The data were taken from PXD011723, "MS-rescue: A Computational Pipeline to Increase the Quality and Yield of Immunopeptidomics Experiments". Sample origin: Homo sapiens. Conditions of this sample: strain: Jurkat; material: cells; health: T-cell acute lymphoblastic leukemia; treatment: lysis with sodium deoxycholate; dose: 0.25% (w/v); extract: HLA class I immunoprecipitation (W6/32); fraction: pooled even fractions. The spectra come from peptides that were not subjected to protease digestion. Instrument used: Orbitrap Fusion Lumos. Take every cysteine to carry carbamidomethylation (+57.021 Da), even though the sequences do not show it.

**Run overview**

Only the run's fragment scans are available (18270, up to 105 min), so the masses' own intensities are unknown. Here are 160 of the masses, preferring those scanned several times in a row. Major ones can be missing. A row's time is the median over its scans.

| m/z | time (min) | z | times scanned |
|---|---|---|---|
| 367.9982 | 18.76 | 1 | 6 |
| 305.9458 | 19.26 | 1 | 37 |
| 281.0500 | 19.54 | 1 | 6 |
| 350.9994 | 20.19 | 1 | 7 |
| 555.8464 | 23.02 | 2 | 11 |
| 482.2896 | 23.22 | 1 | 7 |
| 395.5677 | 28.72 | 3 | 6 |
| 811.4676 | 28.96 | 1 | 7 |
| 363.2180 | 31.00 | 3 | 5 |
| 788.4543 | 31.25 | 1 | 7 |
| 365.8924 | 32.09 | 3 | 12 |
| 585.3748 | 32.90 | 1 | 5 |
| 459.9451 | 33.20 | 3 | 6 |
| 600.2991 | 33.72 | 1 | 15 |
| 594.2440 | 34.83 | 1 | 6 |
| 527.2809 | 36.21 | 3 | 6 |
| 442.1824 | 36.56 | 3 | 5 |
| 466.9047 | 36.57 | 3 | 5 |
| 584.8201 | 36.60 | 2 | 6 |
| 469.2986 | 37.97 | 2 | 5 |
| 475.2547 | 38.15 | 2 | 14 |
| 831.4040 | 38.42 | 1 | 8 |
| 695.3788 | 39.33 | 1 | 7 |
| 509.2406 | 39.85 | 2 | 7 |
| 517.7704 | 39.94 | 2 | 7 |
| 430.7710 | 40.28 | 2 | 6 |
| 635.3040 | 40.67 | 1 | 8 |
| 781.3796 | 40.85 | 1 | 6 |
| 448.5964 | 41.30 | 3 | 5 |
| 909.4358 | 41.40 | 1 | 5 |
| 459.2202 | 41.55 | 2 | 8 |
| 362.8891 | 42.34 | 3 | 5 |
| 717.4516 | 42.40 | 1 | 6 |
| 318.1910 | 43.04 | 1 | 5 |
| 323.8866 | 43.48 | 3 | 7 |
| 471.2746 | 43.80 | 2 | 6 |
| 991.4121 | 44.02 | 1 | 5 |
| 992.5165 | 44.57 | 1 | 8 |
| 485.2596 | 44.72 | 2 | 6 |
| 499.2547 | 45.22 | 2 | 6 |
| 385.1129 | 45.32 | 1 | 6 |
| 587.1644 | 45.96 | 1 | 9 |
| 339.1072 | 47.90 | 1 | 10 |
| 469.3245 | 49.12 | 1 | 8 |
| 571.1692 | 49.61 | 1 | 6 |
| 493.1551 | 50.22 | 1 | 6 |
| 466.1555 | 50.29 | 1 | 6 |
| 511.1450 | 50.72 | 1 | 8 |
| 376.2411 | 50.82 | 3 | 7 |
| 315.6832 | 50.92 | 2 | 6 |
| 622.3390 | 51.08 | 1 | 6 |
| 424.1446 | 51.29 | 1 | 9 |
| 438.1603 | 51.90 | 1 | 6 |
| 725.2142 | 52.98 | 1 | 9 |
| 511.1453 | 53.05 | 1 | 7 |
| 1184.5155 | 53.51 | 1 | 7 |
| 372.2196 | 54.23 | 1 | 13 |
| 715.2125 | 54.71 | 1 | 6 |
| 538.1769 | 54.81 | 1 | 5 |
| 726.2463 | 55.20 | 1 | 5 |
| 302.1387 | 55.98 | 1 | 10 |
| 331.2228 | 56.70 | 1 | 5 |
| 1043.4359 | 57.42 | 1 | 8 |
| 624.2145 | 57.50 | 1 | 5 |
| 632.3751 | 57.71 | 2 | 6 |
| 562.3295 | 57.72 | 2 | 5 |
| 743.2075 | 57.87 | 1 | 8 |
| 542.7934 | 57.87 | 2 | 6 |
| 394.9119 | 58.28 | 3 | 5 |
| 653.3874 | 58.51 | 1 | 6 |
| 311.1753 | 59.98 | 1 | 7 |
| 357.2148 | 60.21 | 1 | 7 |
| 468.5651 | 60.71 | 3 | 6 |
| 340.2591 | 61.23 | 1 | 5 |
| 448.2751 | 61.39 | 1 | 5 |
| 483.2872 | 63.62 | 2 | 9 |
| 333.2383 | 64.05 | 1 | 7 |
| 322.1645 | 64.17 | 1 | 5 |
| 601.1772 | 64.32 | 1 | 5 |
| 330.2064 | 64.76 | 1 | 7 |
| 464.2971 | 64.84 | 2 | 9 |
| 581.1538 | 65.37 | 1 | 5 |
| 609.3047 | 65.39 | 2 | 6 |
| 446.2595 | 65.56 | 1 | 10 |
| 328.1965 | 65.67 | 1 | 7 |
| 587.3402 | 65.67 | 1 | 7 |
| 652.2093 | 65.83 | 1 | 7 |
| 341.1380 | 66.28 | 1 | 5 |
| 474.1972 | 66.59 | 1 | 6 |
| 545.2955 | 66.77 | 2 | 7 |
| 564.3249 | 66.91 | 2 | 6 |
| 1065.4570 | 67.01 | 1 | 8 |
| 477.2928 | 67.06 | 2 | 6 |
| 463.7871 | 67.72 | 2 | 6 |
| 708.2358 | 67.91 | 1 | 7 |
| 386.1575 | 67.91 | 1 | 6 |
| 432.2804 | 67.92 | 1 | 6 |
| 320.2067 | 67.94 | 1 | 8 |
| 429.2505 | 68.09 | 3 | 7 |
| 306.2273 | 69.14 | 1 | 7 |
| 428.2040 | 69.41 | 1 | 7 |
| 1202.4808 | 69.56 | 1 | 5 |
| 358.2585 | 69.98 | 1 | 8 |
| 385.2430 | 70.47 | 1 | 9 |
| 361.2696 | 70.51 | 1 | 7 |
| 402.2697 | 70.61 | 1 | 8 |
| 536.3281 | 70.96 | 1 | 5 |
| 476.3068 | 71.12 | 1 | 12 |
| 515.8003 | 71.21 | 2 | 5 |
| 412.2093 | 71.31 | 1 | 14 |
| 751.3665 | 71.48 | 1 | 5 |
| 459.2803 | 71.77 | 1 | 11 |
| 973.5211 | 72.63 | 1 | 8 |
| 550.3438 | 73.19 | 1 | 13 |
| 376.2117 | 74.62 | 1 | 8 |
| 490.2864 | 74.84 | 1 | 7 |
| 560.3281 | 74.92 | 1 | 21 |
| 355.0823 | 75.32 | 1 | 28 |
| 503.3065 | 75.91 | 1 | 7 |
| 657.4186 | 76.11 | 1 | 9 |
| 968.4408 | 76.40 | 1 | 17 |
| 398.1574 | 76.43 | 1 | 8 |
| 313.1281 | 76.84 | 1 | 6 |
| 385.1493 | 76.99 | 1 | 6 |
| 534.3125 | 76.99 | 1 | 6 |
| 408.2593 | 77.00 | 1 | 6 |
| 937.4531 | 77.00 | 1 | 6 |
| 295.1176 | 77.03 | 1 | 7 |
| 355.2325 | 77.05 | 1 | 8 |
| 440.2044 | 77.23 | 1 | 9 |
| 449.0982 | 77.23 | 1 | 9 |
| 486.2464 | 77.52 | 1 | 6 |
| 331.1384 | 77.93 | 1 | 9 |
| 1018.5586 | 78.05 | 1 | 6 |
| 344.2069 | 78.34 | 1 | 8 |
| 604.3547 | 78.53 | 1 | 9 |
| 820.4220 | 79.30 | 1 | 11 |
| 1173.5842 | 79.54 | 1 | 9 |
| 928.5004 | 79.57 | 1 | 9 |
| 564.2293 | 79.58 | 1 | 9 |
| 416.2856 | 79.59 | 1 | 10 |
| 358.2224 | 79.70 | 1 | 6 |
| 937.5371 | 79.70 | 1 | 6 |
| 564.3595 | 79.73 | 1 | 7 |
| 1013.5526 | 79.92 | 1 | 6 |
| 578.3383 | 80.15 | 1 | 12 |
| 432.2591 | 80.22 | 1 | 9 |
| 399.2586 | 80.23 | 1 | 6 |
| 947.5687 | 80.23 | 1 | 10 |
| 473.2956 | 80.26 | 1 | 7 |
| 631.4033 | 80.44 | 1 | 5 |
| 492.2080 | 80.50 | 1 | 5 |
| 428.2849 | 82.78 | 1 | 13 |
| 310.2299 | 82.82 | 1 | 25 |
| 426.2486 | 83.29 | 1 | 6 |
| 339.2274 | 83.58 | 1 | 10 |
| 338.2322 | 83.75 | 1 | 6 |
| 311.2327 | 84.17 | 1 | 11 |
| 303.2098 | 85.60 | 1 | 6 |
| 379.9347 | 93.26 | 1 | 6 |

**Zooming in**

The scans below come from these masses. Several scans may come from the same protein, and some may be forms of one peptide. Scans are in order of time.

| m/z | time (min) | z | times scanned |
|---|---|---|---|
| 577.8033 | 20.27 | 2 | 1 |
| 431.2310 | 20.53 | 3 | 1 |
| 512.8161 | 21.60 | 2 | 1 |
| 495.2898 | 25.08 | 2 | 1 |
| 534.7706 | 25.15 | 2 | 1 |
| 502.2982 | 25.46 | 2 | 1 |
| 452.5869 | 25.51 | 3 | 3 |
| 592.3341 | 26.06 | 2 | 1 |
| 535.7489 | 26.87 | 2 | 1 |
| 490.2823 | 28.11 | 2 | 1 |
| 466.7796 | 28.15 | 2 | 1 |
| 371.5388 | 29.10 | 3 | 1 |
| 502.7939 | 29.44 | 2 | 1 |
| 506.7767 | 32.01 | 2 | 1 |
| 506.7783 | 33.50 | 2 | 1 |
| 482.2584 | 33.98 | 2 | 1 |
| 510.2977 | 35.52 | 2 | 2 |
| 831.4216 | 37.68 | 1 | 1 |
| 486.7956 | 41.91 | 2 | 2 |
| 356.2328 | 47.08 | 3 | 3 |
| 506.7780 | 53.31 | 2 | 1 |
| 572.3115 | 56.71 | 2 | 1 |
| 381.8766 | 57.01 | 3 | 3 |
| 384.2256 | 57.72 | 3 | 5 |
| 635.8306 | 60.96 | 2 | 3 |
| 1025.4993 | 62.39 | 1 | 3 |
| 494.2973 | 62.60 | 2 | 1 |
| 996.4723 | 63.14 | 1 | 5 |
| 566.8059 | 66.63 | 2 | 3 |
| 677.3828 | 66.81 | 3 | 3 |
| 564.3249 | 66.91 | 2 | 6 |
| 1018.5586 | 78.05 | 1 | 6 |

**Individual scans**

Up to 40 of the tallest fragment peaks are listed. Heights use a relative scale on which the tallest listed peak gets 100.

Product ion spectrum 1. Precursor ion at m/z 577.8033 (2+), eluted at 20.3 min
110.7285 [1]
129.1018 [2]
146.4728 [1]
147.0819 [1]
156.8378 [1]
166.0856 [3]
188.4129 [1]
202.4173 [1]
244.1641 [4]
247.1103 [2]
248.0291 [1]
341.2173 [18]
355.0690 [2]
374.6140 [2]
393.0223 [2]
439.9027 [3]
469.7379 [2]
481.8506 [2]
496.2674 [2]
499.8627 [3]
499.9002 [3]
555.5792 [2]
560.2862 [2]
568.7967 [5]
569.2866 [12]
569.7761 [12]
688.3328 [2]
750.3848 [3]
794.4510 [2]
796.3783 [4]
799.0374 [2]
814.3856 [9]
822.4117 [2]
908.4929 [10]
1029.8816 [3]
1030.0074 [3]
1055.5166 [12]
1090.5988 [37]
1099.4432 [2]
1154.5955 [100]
Peptide candidates:
- VM[+15.9949]NSKTHPPK [0.99]
Source protein: DNA (cytosine-5)-methyltransferase 1 (DNMT1, P26358)
Peak identities:
- 1154.5955: p
- 341.2173: y3
- 569.2866: p-17^2+
- 908.4929: y8
- 814.3856: b7
- 568.7967: p-18^2+
- 244.1641: y2
- 796.3783: b7-18
- 750.3848: b7-64
- 794.4510: y7
- 247.1103: b2
- 129.1018: y1-18

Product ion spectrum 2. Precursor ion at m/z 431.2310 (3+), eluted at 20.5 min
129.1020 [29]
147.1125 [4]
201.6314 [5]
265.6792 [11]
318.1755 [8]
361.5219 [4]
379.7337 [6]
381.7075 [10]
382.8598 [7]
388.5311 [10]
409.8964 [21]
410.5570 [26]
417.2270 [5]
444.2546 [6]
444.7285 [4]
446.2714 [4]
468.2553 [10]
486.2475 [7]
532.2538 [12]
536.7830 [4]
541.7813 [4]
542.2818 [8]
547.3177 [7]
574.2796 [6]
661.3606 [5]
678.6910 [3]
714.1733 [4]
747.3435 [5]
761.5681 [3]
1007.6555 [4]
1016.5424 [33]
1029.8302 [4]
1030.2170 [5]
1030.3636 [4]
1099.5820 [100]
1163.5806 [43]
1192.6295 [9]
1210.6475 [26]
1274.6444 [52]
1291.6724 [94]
Peptide candidates:
- KM[+15.9949]EEVEARRK [0.99]
Source protein: Inner centromere protein (INCENP, Q9NQS7)
Peak identities:
- 1099.5820: y9-64
- 1291.6724: p
- 1163.5806: y9
- 1016.5424: y8
- 129.1020: y1-18
- 409.8964: p-64^3+
- 265.6792: y4^2+
- 388.5311: y9^3+
- 379.7337: y6^2+
- 444.2546: y7^2+
- 147.1125: y1
Looks chimeric with: RLM[+15.9949]DTNTKGNK/3 at m/z 431.89, with y3 318.1755, b3 417.2270, y4 446.2714, b4 532.2538, y5 547.3177, y6 661.3606, b6 747.3435

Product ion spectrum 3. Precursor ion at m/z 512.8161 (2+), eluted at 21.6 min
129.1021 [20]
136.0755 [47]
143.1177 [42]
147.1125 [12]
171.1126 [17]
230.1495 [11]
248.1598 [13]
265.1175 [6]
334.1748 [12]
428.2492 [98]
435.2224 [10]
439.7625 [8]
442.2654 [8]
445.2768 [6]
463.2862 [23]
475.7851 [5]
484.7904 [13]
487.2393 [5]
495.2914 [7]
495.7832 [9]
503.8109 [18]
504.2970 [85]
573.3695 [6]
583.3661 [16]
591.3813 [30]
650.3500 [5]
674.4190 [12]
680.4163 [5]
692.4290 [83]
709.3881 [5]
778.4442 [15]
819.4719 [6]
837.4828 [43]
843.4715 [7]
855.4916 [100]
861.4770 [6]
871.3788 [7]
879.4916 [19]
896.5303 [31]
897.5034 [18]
Peptide candidates:
- RLQGKPPTK [0.98]
Source protein: MBT domain-containing protein 1 (MBTD1, Q05BQ5) (or a close relative)
Peak identities:
- 504.2970: p-17^2+
- 129.1021: y1-18
- 503.8109: p-18^2+
- 583.3661: b5
- 248.1598: y2
- 147.1125: y1
- 230.1495: y2-18
- 442.2654: y4
- 439.7625: b8^2+
- 680.4163: b6
Looks chimeric with: GLYTKSKTK/2 at m/z 513.30, with b2 171.1126, b3 334.1748, b4 435.2224, y4 463.2862, y5 591.3813, b6 650.3500, y6 692.4290, b7 778.4442, y7 855.4916, b8 879.4916

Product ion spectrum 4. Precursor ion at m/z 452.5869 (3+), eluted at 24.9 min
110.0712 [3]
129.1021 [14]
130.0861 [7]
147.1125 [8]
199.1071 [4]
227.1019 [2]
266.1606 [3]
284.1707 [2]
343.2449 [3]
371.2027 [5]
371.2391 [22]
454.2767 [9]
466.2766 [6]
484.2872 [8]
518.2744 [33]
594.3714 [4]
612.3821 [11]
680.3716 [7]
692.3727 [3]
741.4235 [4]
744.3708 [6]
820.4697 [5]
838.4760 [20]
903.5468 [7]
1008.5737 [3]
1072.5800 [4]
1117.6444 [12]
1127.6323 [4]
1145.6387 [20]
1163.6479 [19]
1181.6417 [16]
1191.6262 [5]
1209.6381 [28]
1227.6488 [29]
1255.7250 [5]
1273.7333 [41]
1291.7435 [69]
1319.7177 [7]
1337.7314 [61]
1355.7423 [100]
Peptide candidates:
- RTLM[+15.9949]PEKLSHK [0.99]
Source protein: Small ribosomal subunit protein uS7m (MRPS7, Q9Y2R9)
Peak identities:
- 1355.7423: p
- 518.2744: b4
- 1209.6381: b10
- 371.2391: b3
- 1145.6387: b10-64
- 838.4760: y7
- 1181.6417: y10-18
- 129.1021: y1-18
- 612.3821: y5
- 454.2767: b4-64
- 484.2872: y4
- 147.1125: y1
- 680.3716: b6-64
- 130.0861: y1-17
- 466.2766: y4-18
- 744.3708: b6
- 820.4697: y7-18
- 1191.6262: b10-18
- 371.2027: y3
- 1072.5800: b9
- 741.4235: y6
- 594.3714: y5-18
- 110.0712: imm. H
- 343.2449: a3
- 266.1606: y2-18
- 692.3727: internal PEKLSH
- 284.1707: y2

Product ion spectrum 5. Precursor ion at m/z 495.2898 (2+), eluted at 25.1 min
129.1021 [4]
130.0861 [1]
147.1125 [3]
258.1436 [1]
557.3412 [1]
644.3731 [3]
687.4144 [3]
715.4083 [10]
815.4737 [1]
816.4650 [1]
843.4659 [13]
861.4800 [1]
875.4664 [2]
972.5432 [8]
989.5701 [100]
Peptide candidates:
- SLRVTSAQK [0.99]
Source protein: Delta(3,5)-Delta(2,4)-dienoyl-CoA isomerase, mitochondrial (ECH1, Q13011)
Peak identities:
- 989.5701: p
- 843.4659: b8
- 715.4083: b7
- 129.1021: y1-18
- 147.1125: y1
- 687.4144: a7
- 644.3731: b6
- 130.0861: y1-17
- 258.1436: y2-17
- 815.4737: a8
- 557.3412: b5

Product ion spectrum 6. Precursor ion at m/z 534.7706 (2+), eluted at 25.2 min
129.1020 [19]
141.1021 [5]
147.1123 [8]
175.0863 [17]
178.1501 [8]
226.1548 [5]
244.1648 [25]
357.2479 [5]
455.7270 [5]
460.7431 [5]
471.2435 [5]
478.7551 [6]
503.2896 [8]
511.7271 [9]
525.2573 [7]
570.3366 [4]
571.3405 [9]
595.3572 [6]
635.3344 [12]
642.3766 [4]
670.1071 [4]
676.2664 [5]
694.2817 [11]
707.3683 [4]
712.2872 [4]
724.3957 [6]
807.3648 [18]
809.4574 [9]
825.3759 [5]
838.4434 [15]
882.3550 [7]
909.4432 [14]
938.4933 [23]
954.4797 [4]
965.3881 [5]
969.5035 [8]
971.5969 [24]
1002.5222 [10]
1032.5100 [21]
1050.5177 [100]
Peptide candidates:
- ETNEHTLPK [0.99]
Source protein: Biogenesis of lysosome-related organelles complex 1 subunit 5 (BLOC1S5, Q8TDH9)
Peak identities:
- 244.1648: y2
- 129.1020: y1-18
- 807.3648: b7-18
- 838.4434: y7
- 694.2817: b6-18
- 147.1123: y1
- 595.3572: y5
- 724.3957: y6
- 357.2479: y3
- 825.3759: b7
- 226.1548: y2-18
- 712.2872: b6
- 707.3683: y6-17

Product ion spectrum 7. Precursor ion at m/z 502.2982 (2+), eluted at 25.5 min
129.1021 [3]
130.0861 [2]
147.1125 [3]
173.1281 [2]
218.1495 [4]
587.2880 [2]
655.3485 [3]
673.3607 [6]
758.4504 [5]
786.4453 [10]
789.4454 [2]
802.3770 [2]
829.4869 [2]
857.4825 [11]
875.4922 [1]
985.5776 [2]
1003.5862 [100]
Peptide candidates:
- KRTDATIAK [0.85]
- SLRQSTIAK [0.05]
Another sequence also explains some of the peaks.
Peak identities (top candidate):
- 1003.5862: p
- 857.4825: b8
- 786.4453: b7
- 673.3607: b6
- 758.4504: a7
- 218.1495: y2
- 147.1125: y1
- 129.1021: y1-18
- 655.3485: b6-18
- 829.4869: a8
- 130.0861: y1-17
- 875.4922: y8

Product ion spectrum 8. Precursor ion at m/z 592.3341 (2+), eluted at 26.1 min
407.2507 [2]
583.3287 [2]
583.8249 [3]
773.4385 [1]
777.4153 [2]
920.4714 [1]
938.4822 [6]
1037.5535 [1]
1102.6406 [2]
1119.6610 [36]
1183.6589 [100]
Peptide candidates:
- RIHPVSTM[+15.9949]VK [0.90]
Source protein: L-lactate dehydrogenase B chain (LDHB, P07195)
Peak identities:
- 1183.6589: p
- 938.4822: b8
- 583.8249: p-17^2+
- 407.2507: b3
- 583.3287: p-18^2+
- 777.4153: y7
- 920.4714: b8-18
- 773.4385: b7-18
- 1037.5535: b9

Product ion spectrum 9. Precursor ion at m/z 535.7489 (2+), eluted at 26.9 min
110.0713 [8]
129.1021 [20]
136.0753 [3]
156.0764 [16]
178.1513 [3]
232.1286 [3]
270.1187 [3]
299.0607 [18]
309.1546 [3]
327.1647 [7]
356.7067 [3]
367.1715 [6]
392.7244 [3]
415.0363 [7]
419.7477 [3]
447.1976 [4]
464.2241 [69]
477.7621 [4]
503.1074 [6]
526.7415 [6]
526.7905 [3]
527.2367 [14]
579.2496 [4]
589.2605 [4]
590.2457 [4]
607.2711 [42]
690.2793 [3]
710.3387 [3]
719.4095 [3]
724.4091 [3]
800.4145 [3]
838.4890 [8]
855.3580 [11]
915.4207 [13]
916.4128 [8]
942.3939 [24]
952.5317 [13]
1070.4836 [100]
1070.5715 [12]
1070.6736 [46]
Peptide candidates:
- KSFEDPPNH [0.99]
Source protein: DNA (cytosine-5)-methyltransferase 1 (DNMT1, P26358)
Peak identities:
- 1070.4836: p
- 464.2241: y4
- 607.2711: b5
- 942.3939: y8
- 156.0764: y1
- 527.2367: p-17^2+
- 915.4207: b8
- 855.3580: y7
- 110.0713: imm. H
- 526.7415: p-18^2+
- 367.1715: y3
- 579.2496: y5
- 447.1976: y4-17
- 590.2457: b5-17
- 589.2605: b5-18
- 309.1546: internal PPN
- 270.1187: y2
- 690.2793: y6-18

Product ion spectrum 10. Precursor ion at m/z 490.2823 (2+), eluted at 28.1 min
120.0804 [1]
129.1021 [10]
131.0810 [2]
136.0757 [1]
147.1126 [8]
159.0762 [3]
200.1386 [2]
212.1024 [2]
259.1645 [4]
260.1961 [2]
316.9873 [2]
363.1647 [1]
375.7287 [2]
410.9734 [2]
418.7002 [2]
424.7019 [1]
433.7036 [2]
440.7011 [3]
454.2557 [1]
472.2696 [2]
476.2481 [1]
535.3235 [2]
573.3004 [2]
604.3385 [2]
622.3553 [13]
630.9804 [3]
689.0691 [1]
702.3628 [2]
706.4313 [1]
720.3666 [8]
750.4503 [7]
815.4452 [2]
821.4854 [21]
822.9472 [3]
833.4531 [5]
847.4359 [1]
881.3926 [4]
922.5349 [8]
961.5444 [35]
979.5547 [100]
Peptide candidates:
- GTAKSQFLK [0.99]
Source protein: DNA replication licensing factor MCM2 (MCM2, P49736)
Peak identities:
- 979.5547: p
- 821.4854: y7
- 622.3553: y5
- 129.1021: y1-18
- 922.5349: y8
- 147.1126: y1
- 720.3666: b7
- 750.4503: y6
- 833.4531: b8
- 159.0762: b2
- 573.3004: b6
- 260.1961: y2
- 702.3628: b7-18
- 212.1024: b3-18
- 131.0810: a2
- 815.4452: b8-18
- 604.3385: y5-18
- 375.7287: y6^2+
- 535.3235: y4
- 120.0804: imm. F
- 363.1647: internal SQF
- 476.2481: internal SQFL

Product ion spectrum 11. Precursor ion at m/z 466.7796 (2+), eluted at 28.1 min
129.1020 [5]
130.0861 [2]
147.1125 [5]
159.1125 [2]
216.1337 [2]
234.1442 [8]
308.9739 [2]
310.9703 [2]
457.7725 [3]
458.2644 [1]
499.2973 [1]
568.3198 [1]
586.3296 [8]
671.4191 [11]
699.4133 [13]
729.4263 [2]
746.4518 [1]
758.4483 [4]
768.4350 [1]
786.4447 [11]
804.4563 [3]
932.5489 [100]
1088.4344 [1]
Peptide candidates:
- SVRGVSISK [0.70]
- KDRVSLSK [0.25]
Another sequence also explains some of the peaks.
Source protein: Mitogen-activated protein kinase kinase kinase 5 (MAP3K5, Q99683), if the peptide is right
Peak identities (top candidate):
- 932.5489: p
- 699.4133: b7
- 786.4447: b8
- 671.4191: a7
- 586.3296: b6
- 234.1442: y2
- 129.1020: y1-18
- 147.1125: y1
- 758.4483: a8
- 457.7725: p-18^2+
- 130.0861: y1-17
- 216.1337: y2-18
- 729.4263: y7-17
- 159.1125: a2
- 499.2973: b5
- 568.3198: b6-18
- 458.2644: p-17^2+
- 768.4350: b8-18
- 746.4518: y7

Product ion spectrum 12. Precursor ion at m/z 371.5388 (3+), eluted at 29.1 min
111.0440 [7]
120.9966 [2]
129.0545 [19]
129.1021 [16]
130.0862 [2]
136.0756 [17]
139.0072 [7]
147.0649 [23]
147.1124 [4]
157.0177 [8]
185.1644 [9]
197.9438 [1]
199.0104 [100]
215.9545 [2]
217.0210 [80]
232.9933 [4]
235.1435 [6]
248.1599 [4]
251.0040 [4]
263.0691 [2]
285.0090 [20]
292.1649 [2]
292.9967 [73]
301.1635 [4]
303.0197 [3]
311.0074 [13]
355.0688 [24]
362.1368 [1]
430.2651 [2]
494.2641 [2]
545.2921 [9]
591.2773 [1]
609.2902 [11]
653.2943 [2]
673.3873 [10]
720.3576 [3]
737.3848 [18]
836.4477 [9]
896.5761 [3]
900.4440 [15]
Peptide candidates:
- IVYKDM[+15.9949]VTK [0.99]
Source protein: Mitochondrial calcium uniporter regulator 1 (MCUR1, Q96AQ8)
Peak identities:
- 737.3848: y6
- 136.0756: imm. Y
- 129.1021: y1-18
- 900.4440: y7
- 609.2902: y5
- 673.3873: y6-64
- 836.4477: y7-64
- 185.1644: a2
- 545.2921: y5-64
- 248.1599: y2
- 147.1124: y1
- 720.3576: y6-17
- 130.0862: y1-17
- 494.2641: y4
- 430.2651: y4-64
- 591.2773: y5-18

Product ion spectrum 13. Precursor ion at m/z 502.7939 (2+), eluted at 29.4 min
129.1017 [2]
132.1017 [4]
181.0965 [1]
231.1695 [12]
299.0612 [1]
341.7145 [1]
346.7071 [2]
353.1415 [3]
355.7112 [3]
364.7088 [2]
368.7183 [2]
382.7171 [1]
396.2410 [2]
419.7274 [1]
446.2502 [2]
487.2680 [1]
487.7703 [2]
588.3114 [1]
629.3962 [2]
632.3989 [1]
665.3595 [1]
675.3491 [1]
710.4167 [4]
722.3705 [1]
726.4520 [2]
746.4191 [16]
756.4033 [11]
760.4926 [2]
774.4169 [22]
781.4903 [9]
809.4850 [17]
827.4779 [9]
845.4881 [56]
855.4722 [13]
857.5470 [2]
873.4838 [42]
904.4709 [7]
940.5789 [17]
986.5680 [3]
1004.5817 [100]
Peptide candidates:
- M[+15.9949]PKKSSVVL [0.99]
Source protein: Leucyl-cystinyl aminopeptidase (LNPEP, Q9UIQ6)
Peak identities:
- 1004.5817: p
- 845.4881: a8
- 873.4838: b8
- 774.4169: b7
- 809.4850: b8-64
- 746.4191: a7
- 855.4722: b8-18
- 231.1695: y2
- 756.4033: b7-18
- 710.4167: b7-64
- 132.1017: y1
- 857.5470: y8
- 760.4926: y7
- 632.3989: y6
- 181.0965: b2-64
- 588.3114: b5
- 675.3491: b6

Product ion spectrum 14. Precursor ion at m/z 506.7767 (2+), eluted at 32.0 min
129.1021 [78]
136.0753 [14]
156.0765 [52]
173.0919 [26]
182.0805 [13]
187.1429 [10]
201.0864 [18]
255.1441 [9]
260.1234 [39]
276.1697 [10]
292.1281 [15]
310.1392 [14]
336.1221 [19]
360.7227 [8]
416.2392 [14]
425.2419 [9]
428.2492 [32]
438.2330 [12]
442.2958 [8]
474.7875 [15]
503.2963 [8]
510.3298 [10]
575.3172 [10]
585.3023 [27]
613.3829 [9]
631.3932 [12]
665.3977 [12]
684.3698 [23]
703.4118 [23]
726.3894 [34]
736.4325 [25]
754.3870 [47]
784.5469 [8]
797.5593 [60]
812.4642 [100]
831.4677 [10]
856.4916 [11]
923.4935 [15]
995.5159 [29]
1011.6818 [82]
Peptide candidates:
- AEKVFKQY [0.99]
Source protein: Immunoglobulin G-binding protein G (spg, P06654, Streptococcus sp.), a common contaminant
Peak identities:
- 812.4642: y6
- 428.2492: b4
- 585.3023: y4
- 173.0919: a2
- 684.3698: y5
- 703.4118: b6
- 201.0864: b2
- 923.4935: y7-18
- 292.1281: y2-18
- 310.1392: y2
- 136.0753: imm. Y
- 416.2392: b7^2+
- 182.0805: y1
- 438.2330: y3
- 831.4677: b7
- 575.3172: b5
- 503.2963: internal VFKQ

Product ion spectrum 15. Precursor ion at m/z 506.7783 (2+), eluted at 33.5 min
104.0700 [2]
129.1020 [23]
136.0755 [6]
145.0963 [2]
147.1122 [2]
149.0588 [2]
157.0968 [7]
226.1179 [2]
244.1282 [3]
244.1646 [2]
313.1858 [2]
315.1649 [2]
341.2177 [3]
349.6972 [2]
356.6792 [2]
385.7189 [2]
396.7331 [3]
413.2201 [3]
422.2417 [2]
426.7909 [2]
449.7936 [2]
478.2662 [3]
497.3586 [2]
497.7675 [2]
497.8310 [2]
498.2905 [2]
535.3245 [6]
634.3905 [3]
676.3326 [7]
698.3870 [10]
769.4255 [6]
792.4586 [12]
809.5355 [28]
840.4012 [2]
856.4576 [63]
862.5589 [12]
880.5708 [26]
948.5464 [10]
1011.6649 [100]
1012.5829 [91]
Peptide candidates:
- GVSAYLM[+15.9949]KK [0.99]
Source protein: Spindlin-4 (SPIN4, Q56A73)
Peak identities:
- 856.4576: y7
- 129.1020: a2
- 792.4586: y7-64
- 698.3870: y5
- 157.0968: b2
- 769.4255: y6
- 136.0755: imm. Y
- 535.3245: y4
- 244.1282: b3
- 634.3905: y5-64
- 478.2662: y8^2+
- 497.7675: p-18^2+
- 422.2417: y3
- 349.6972: y5^2+
- 226.1179: b3-18
- 147.1122: y1
- 315.1649: b4

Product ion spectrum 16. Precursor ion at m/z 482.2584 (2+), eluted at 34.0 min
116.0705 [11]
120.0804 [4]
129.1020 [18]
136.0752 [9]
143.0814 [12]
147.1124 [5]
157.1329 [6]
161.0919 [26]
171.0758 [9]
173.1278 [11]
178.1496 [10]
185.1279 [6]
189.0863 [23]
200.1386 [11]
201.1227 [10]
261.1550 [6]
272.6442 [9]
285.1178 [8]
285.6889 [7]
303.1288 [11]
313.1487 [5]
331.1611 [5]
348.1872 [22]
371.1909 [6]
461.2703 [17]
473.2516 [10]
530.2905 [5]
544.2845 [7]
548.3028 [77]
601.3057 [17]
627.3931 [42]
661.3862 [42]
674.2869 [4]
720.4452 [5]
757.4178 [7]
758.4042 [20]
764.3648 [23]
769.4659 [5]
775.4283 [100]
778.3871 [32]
Peptide candidates:
- STNLSLSNK [0.99]
Source protein: RPA-related protein RADX (RADX, Q6NSI4)
Peak identities:
- 775.4283: y7
- 548.3028: y5
- 661.3862: y6
- 161.0919: a2
- 189.0863: b2
- 348.1872: y3
- 758.4042: y7-17
- 129.1020: y1-18
- 461.2703: y4
- 303.1288: b3
- 173.1278: internal LS-28
- 201.1227: internal LS
- 473.2516: p-18^2+
- 171.0758: b2-18
- 285.1178: b3-18
- 757.4178: y7-18
- 261.1550: y2
- 147.1124: y1
- 530.2905: y5-18
- 331.1611: y3-17

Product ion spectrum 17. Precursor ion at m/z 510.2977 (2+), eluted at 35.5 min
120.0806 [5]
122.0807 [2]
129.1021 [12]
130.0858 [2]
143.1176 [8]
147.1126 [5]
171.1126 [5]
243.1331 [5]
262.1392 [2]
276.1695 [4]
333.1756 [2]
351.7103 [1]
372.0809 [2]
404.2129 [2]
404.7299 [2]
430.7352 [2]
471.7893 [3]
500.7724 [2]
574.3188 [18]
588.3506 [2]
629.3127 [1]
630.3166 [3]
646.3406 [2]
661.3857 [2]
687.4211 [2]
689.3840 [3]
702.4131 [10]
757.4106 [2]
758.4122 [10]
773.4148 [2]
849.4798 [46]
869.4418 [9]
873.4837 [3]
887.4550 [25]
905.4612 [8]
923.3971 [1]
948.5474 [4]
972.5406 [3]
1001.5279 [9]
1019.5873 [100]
Peptide candidates:
- AVFKGIAADK [0.99]
Source protein: Synergin gamma (SYNRG, Q9UMZ2)
Peak identities:
- 1019.5873: p
- 849.4798: y8
- 574.3188: y6
- 129.1021: y1-18
- 702.4131: y7
- 143.1176: a2
- 171.1126: b2
- 120.0806: imm. F
- 147.1126: y1
- 948.5474: y9
- 873.4837: b9
- 404.2129: y4
- 262.1392: y2
- 687.4211: b7
- 130.0858: y1-17
- 333.1756: y3
- 351.7103: y7^2+

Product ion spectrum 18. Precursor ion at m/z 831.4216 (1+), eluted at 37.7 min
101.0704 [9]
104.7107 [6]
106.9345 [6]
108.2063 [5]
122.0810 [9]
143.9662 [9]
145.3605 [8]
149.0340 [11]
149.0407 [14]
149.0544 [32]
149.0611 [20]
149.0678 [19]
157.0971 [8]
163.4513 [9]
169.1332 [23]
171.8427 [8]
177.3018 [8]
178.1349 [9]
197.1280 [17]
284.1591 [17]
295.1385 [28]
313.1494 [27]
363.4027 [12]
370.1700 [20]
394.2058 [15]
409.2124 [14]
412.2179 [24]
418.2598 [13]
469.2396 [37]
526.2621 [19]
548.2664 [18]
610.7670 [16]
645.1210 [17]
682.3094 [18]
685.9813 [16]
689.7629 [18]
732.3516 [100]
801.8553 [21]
Peptide candidates:
- VPSQGGSSL [0.99]
Source protein: Cysteine/serine-rich nuclear protein 2 (CSRNP2, Q9H175)
Peak identities:
- 732.3516: y8
- 469.2396: b5
- 295.1385: internal PSQ-18
- 313.1494: internal PSQ
- 412.2179: b4
- 169.1332: a2
- 370.1700: internal PSQG
- 526.2621: b6
- 682.3094: b8-18
- 548.2664: y6
- 197.1280: b2
- 284.1591: b3
- 394.2058: b4-18
- 101.0704: imm. Q

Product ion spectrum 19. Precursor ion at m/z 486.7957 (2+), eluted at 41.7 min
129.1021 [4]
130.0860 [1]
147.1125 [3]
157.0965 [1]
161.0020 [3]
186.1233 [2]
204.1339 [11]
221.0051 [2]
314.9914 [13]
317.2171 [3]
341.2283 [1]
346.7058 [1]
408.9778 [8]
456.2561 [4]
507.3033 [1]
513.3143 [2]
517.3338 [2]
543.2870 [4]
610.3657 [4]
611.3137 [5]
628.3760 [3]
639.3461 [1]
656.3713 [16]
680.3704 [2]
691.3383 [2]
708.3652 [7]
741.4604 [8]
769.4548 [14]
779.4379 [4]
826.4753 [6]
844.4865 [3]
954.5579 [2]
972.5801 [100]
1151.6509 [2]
Peptide candidates:
- RLADSLIGK [0.99]
Source protein: Spindlin-4 (SPIN4, Q56A73)
Peak identities:
- 972.5801: p
- 656.3713: b6
- 769.4548: b7
- 204.1339: y2
- 741.4604: a7
- 826.4753: b8
- 129.1021: y1-18
- 543.2870: b5
- 456.2561: b4
- 628.3760: a6
- 147.1125: y1
- 317.2171: y3
- 186.1233: y2-18
- 517.3338: y5
- 639.3461: b6-17
- 130.0860: y1-17
- 341.2283: b3

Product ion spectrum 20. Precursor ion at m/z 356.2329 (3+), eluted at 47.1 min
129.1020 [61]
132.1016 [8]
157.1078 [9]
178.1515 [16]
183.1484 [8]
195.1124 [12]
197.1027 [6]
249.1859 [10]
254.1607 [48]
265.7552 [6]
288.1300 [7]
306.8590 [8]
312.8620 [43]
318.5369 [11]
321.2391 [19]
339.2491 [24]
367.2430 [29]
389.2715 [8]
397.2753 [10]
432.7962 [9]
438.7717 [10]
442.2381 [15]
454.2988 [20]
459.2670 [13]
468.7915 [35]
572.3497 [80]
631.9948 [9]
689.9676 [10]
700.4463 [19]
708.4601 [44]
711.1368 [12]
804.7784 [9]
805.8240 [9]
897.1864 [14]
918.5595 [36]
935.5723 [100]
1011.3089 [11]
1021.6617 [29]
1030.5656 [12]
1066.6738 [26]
Peptide candidates:
- RPLKGRINL [0.99]
Source protein: Dihydrofolate reductase (DHFR, P00374)
Peak identities:
- 572.3497: y5
- 254.1607: b2
- 708.4601: b6
- 918.5595: b8-17
- 367.2430: b3
- 1066.6738: p
- 339.2491: a3
- 700.4463: y6
- 132.1016: y1

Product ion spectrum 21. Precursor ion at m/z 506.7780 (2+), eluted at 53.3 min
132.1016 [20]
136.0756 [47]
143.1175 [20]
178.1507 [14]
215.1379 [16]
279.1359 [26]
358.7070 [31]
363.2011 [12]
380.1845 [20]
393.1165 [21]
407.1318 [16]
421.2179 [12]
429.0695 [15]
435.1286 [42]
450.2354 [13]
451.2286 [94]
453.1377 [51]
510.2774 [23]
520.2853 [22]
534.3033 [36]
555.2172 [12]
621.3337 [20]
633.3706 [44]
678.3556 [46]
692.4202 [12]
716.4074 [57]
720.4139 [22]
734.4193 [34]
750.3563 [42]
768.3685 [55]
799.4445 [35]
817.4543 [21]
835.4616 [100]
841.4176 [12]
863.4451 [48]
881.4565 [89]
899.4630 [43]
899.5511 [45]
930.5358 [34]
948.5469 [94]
Peptide candidates:
- LPSHVVTM[+15.9949]L [0.99]
Source protein: Citrate synthase, mitochondrial (CS, O75390)
Peak identities:
- 835.4616: y8-64
- 881.4565: b8
- 716.4074: b7-18
- 863.4451: b8-18
- 633.3706: b6
- 899.4630: y8
- 534.3033: b5
- 734.4193: b7
- 358.7070: b7-18^2+
- 279.1359: y2
- 520.2853: internal PSHVV
- 817.4543: b8-64
- 132.1016: y1
- 621.3337: internal PSHVVT
- 380.1845: y3
- 215.1379: y2-64
- 450.2354: y8^2+
- 421.2179: internal PSHV

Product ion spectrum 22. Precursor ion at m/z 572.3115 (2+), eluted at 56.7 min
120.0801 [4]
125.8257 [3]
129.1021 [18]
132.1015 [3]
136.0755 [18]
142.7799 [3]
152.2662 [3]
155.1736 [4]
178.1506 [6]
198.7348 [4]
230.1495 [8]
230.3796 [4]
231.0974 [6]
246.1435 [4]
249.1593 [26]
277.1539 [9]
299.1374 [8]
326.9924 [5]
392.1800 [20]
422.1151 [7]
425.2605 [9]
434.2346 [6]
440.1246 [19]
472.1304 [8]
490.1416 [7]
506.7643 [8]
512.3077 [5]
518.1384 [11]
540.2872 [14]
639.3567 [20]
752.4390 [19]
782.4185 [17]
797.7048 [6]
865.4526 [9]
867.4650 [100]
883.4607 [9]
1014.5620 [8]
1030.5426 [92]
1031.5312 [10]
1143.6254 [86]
Peptide candidates:
- IYDLVDRHL [0.99]
Source protein: Inhibitor of growth protein 3 (ING3, Q9NXR8)
Peak identities:
- 867.4650: y7
- 249.1593: a2
- 392.1800: b3
- 639.3567: y5
- 752.4390: y6
- 136.0755: imm. Y
- 540.2872: y4
- 277.1539: b2
- 425.2605: y3
- 506.7643: b8^2+
- 434.2346: y7^2+
- 132.1015: y1

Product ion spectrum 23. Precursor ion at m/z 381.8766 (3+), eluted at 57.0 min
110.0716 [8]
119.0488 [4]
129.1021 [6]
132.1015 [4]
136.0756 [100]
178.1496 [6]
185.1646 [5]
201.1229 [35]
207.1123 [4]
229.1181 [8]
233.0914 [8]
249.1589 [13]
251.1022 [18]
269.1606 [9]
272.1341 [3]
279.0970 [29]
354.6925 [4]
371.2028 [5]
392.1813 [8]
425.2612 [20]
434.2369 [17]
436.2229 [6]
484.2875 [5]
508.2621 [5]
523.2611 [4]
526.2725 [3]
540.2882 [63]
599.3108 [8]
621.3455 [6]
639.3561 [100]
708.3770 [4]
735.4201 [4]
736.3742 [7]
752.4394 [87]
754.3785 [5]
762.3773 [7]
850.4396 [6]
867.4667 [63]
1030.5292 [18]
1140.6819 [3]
Same neutral mass as scan 22, at another charge and at about the same time. Shared peaks include scan 22's b3, y1, y3, y4, y5, y6, y7 and y7^2+.
Peptide candidates:
- IYDLVDRHL [0.99]
Source protein: Inhibitor of growth protein 3 (ING3, Q9NXR8)
Peak identities:
- 639.3561: y5
- 136.0756: imm. Y
- 752.4394: y6
- 540.2882: y4
- 867.4667: y7
- 201.1229: internal DL-28
- 279.0970: internal YD
- 425.2612: y3
- 1030.5292: y8
- 251.1022: internal YD-28
- 434.2369: y7^2+
- 249.1589: a2
- 269.1606: y2
- 229.1181: internal DL
- 110.0716: imm. H
- 392.1813: b3
- 621.3455: y5-18
- 850.4396: y7-17
- 484.2875: internal LVDR
- 508.2621: internal VDRH
- 371.2028: internal VDR
- 735.4201: y6-17
- 132.1015: y1
- 523.2611: y4-17
- 272.1341: internal DR

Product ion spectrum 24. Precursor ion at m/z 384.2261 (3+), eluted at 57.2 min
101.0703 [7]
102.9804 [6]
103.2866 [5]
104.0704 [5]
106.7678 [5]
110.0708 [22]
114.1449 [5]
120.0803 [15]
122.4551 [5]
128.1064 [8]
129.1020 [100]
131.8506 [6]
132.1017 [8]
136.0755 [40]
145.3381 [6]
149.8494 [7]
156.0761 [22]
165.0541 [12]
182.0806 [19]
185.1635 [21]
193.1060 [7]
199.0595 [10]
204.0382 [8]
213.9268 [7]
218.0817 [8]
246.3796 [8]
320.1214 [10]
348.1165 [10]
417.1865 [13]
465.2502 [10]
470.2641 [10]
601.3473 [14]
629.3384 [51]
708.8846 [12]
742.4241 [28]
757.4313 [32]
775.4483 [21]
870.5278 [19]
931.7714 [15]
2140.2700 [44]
Peptide candidates: none found

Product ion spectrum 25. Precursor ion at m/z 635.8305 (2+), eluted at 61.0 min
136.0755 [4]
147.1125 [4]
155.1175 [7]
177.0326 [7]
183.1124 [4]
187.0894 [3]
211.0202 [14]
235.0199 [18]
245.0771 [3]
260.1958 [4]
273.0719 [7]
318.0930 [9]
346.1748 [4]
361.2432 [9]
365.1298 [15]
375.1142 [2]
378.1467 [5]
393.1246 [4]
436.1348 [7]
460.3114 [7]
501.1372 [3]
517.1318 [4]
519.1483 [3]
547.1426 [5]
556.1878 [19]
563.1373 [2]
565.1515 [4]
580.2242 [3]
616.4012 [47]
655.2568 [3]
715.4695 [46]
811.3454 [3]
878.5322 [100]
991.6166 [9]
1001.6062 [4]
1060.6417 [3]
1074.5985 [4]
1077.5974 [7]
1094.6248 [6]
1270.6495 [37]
Peptide candidates: no reliable match

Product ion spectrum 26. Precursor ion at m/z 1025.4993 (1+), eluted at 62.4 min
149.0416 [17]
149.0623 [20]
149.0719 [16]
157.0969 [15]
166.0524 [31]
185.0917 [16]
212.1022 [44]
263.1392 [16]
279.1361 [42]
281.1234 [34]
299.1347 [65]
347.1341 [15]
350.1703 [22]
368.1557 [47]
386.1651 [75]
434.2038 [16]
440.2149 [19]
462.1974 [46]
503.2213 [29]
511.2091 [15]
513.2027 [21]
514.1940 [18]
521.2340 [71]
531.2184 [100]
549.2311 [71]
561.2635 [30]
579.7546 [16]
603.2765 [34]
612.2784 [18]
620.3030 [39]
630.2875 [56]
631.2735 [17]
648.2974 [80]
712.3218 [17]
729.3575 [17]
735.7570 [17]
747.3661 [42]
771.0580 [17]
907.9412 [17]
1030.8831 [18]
Peptide candidates:
- SPNSYVVIM[+15.9949] [0.99]
Source protein: Acetyl-CoA carboxylase 1 (ACACA, Q13085)
Peak identities:
- 531.2184: b5-18
- 648.2974: b6
- 386.1651: b4
- 521.2340: a5
- 549.2311: b5
- 299.1347: b3
- 630.2875: b6-18
- 368.1557: b4-18
- 462.1974: internal PNSY
- 212.1022: internal PN
- 747.3661: b7
- 279.1361: y2
- 620.3030: a6
- 166.0524: y1
- 561.2635: internal PNSYV
- 350.1703: internal SYV
- 631.2735: b6-17
- 729.3575: b7-18
- 185.0917: b2
- 263.1392: internal YV
- 157.0969: a2

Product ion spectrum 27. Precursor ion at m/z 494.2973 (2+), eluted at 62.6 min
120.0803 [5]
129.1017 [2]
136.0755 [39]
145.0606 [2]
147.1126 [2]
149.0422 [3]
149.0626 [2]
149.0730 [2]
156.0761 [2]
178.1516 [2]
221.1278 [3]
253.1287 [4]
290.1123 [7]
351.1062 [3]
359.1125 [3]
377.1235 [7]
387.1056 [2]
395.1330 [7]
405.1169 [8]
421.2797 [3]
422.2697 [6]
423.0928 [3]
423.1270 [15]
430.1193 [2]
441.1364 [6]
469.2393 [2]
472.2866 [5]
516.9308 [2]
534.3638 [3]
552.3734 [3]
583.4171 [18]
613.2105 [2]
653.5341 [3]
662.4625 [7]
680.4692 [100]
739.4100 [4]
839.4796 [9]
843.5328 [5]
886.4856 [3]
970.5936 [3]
Peptide candidates:
- GSYPPLLLK [0.99]
Source protein: Serine/threonine-protein kinase haspin (HASPIN, Q8TF76)
Peak identities:
- 680.4692: y6
- 136.0755: imm. Y
- 583.4171: y5
- 290.1123: b3-18
- 422.2697: y7^2+
- 843.5328: y7
- 534.3638: internal PPLLL
- 421.2797: internal PPLL
- 147.1126: y1
- 145.0606: b2
- 129.1017: y1-18

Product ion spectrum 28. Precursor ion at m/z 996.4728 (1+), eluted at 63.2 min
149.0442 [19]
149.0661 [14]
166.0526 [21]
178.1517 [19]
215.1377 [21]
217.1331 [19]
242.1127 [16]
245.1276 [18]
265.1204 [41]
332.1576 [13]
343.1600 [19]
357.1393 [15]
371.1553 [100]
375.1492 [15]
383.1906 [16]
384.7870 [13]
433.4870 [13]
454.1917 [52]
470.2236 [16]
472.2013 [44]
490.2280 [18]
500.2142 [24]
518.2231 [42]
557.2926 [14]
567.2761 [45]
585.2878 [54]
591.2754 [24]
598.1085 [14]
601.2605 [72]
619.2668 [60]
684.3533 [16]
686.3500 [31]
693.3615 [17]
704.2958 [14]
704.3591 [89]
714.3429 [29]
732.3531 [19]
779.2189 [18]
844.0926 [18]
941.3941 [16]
Peptide candidates:
- FPSGETIVM[+15.9949] [0.98]
Source protein: SEC23-interacting protein (SEC23IP, Q9Y6Y8)
Peak identities:
- 371.1553: internal PSGE
- 704.3591: a7
- 601.2605: b6-18
- 619.2668: b6
- 585.2878: internal PSGETI
- 472.2013: internal PSGET
- 518.2231: b5
- 265.1204: y2
- 714.3429: b7-18
- 591.2754: a6
- 500.2142: b5-18
- 166.0526: y1
- 732.3531: b7
- 217.1331: a2
- 245.1276: b2
- 490.2280: a5
- 242.1127: internal PSG
- 375.1492: internal SGET
- 332.1576: b3

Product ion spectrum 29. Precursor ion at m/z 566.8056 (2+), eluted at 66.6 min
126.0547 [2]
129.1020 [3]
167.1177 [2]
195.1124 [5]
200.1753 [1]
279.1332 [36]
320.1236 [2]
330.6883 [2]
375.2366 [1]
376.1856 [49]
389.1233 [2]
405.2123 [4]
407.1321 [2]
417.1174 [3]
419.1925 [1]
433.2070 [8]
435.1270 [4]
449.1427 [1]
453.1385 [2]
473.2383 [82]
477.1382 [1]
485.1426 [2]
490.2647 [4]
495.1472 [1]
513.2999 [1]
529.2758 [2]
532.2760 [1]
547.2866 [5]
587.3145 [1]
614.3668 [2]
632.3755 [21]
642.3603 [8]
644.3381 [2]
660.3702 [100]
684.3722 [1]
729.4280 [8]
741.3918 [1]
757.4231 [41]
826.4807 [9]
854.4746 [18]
Peptide candidates:
- KVFDGIPPPY [0.99]
Source protein: Large ribosomal subunit protein uL13 (RPL13A, P40429) (or a close relative)
Peak identities:
- 660.3702: b6
- 473.2383: y4
- 376.1856: y3
- 757.4231: b7
- 279.1332: y2
- 632.3755: a6
- 854.4746: b8
- 826.4807: a8
- 433.2070: internal FDGI
- 642.3603: b6-18
- 729.4280: a7
- 195.1124: internal PP
- 547.2866: b5
- 490.2647: b4
- 529.2758: b5-18
- 320.1236: internal FDG
- 167.1177: internal PP-28
- 330.6883: b6^2+
- 200.1753: a2
- 419.1925: internal VFDG
- 375.2366: b3

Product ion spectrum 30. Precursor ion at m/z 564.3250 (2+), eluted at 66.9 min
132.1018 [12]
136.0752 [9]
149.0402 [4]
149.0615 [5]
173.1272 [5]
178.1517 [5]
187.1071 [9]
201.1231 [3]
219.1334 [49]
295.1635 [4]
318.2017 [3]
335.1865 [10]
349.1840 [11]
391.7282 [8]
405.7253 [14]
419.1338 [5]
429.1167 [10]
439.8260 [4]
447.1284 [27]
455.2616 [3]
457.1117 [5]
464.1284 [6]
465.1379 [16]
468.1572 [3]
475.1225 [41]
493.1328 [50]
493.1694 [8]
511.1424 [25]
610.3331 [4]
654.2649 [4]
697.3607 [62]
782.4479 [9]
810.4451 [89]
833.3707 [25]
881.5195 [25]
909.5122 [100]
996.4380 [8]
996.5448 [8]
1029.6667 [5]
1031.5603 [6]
Peptide candidates:
- SPRENILVSL [0.85]
Peak identities:
- 909.5122: b8
- 810.4451: b7
- 697.3607: b6
- 219.1334: y2
- 881.5195: a8
- 405.7253: b7^2+
- 132.1018: y1
- 349.1840: b6^2+
- 782.4479: a7
- 187.1071: internal VS
- 996.5448: b9
- 610.3331: internal PRENI
- 455.2616: b8^2+
- 318.2017: y3
- 201.1231: y2-18

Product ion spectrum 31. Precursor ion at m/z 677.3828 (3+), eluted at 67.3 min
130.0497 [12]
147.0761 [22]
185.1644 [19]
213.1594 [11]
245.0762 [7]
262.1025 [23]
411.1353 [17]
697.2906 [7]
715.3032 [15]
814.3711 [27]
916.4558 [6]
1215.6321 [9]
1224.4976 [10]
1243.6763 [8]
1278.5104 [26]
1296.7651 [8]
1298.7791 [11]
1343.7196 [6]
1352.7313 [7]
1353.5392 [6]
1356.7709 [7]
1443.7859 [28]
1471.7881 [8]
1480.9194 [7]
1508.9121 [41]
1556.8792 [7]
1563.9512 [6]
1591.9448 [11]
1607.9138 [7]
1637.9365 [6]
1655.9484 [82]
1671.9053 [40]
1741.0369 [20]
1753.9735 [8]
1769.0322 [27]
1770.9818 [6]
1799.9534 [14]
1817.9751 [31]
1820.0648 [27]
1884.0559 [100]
Peptide candidates:
- LVSIQKSIVSRSPIM[+15.9949]IDQ [0.90]
Source protein: Fibrous sheath-interacting protein 2 (FSIP2, Q5CZC0)
Peak identities:
- 1884.0559: b17
- 1655.9484: b15
- 1508.9121: b14
- 1817.9751: y16
- 1769.0322: b16
- 1820.0648: b17-64
- 262.1025: y2
- 147.0761: y1
- 1741.0369: a16
- 185.1644: a2
- 1799.9534: y16-18
- 130.0497: y1-17
- 213.1594: b2
- 1591.9448: b15-64
- 1298.7791: b12
- 1753.9735: y16-64
- 1471.7881: y13-18
- 1480.9194: a14
- 245.0762: y2-17
- 1637.9365: b15-18

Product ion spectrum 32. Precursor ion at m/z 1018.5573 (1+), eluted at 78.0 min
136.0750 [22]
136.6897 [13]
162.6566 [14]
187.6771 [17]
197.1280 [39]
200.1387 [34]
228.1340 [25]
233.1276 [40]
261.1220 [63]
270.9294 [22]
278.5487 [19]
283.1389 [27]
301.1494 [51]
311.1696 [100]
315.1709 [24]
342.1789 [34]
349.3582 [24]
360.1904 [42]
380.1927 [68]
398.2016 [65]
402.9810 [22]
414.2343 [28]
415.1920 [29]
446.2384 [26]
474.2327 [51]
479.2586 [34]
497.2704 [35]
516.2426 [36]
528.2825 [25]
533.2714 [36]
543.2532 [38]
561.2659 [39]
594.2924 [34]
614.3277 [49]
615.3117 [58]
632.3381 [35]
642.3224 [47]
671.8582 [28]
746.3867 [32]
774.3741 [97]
Peptide candidates:
- YPVNSVNIL [0.99]
Source protein: T-complex protein 1 subunit alpha (TCP1, P17987)
Peak identities:
- 311.1696: internal PVN
- 774.3741: b7
- 398.2016: internal PVNS
- 261.1220: b2
- 301.1494: internal VNS
- 474.2327: b4
- 642.3224: b6-18
- 360.1904: b3
- 233.1276: a2
- 561.2659: b5
- 543.2532: b5-18
- 533.2714: a5
- 497.2704: internal PVNSV
- 415.1920: internal NSVN
- 414.2343: internal SVNI
- 283.1389: internal VNS-18
- 446.2384: a4
- 136.0750: imm. Y

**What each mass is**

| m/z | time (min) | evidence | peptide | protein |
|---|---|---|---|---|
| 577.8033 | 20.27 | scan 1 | VM[+15.9949]NSKTHPPK | DNMT1 |
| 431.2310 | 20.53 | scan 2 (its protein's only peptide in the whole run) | KM[+15.9949]EEVEARRK | INCENP (rests on one peptide) |
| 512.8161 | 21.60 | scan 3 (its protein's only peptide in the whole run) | RLQGKPPTK | MBTD1 (or a close relative) (rests on one peptide) |
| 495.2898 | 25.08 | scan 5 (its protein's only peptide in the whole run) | SLRVTSAQK | ECH1 (rests on one peptide) |
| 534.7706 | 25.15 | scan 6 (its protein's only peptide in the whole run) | ETNEHTLPK | BLOC1S5 (rests on one peptide) |
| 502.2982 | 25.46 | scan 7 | KRTDATIAK | - |
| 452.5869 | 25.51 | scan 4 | RTLM[+15.9949]PEKLSHK | MRPS7 |
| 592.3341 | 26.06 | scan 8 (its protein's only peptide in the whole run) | RIHPVSTM[+15.9949]VK | LDHB (rests on one peptide) |
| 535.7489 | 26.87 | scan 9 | KSFEDPPNH | DNMT1 |
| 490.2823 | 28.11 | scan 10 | GTAKSQFLK | MCM2 |
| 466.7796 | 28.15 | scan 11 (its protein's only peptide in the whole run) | SVRGVSISK (uncertain) | MAP3K5, if the peptide is right (rests on one peptide) |
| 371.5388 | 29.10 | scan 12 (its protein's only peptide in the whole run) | IVYKDM[+15.9949]VTK | MCUR1 (rests on one peptide) |
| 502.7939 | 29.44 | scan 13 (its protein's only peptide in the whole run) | M[+15.9949]PKKSSVVL | LNPEP (rests on one peptide) |
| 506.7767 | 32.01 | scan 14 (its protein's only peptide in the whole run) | AEKVFKQY | spg of Streptococcus sp., a contaminant (rests on one peptide) |
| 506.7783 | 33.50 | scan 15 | GVSAYLM[+15.9949]KK | SPIN4 |
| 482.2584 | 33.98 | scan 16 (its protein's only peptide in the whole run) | STNLSLSNK | RADX (rests on one peptide) |
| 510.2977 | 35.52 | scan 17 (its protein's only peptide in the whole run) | AVFKGIAADK | SYNRG (rests on one peptide) |
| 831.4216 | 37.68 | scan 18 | VPSQGGSSL | CSRNP2 |
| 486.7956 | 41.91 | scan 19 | RLADSLIGK | SPIN4 |
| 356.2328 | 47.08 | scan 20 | RPLKGRINL | DHFR |
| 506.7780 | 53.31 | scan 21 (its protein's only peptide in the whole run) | LPSHVVTM[+15.9949]L | CS (rests on one peptide) |
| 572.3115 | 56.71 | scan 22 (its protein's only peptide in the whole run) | IYDLVDRHL | ING3 (rests on one peptide) |
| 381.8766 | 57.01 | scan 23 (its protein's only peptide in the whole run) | IYDLVDRHL | ING3 (rests on one peptide) |
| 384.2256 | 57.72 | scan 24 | unlabelled | - |
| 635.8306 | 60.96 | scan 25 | unlabelled | - |
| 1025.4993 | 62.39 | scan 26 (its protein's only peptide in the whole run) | SPNSYVVIM[+15.9949] | ACACA (rests on one peptide) |
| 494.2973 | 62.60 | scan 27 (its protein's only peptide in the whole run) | GSYPPLLLK | HASPIN (rests on one peptide) |
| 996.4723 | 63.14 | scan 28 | FPSGETIVM[+15.9949] | SEC23IP |
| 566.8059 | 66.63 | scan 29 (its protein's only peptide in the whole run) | KVFDGIPPPY | RPL13A (or a close relative) (rests on one peptide) |
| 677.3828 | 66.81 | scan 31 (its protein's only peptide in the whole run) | LVSIQKSIVSRSPIM[+15.9949]IDQ | FSIP2 (rests on one peptide) |
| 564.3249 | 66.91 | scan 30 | SPRENILVSL | - |
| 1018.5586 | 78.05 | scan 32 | YPVNSVNIL | TCP1 |

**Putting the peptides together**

- Scans 1 and 9: 2 peptides of DNA (cytosine-5)-methyltransferase 1 (DNMT1, P26358). These scans cover residues 343-352 and 1094-1102 of its 1616 residues.
- Scans 15 and 19: 2 peptides of Spindlin-4 (SPIN4, Q56A73). These scans cover residues 13-21 and 113-121 of its 249 residues.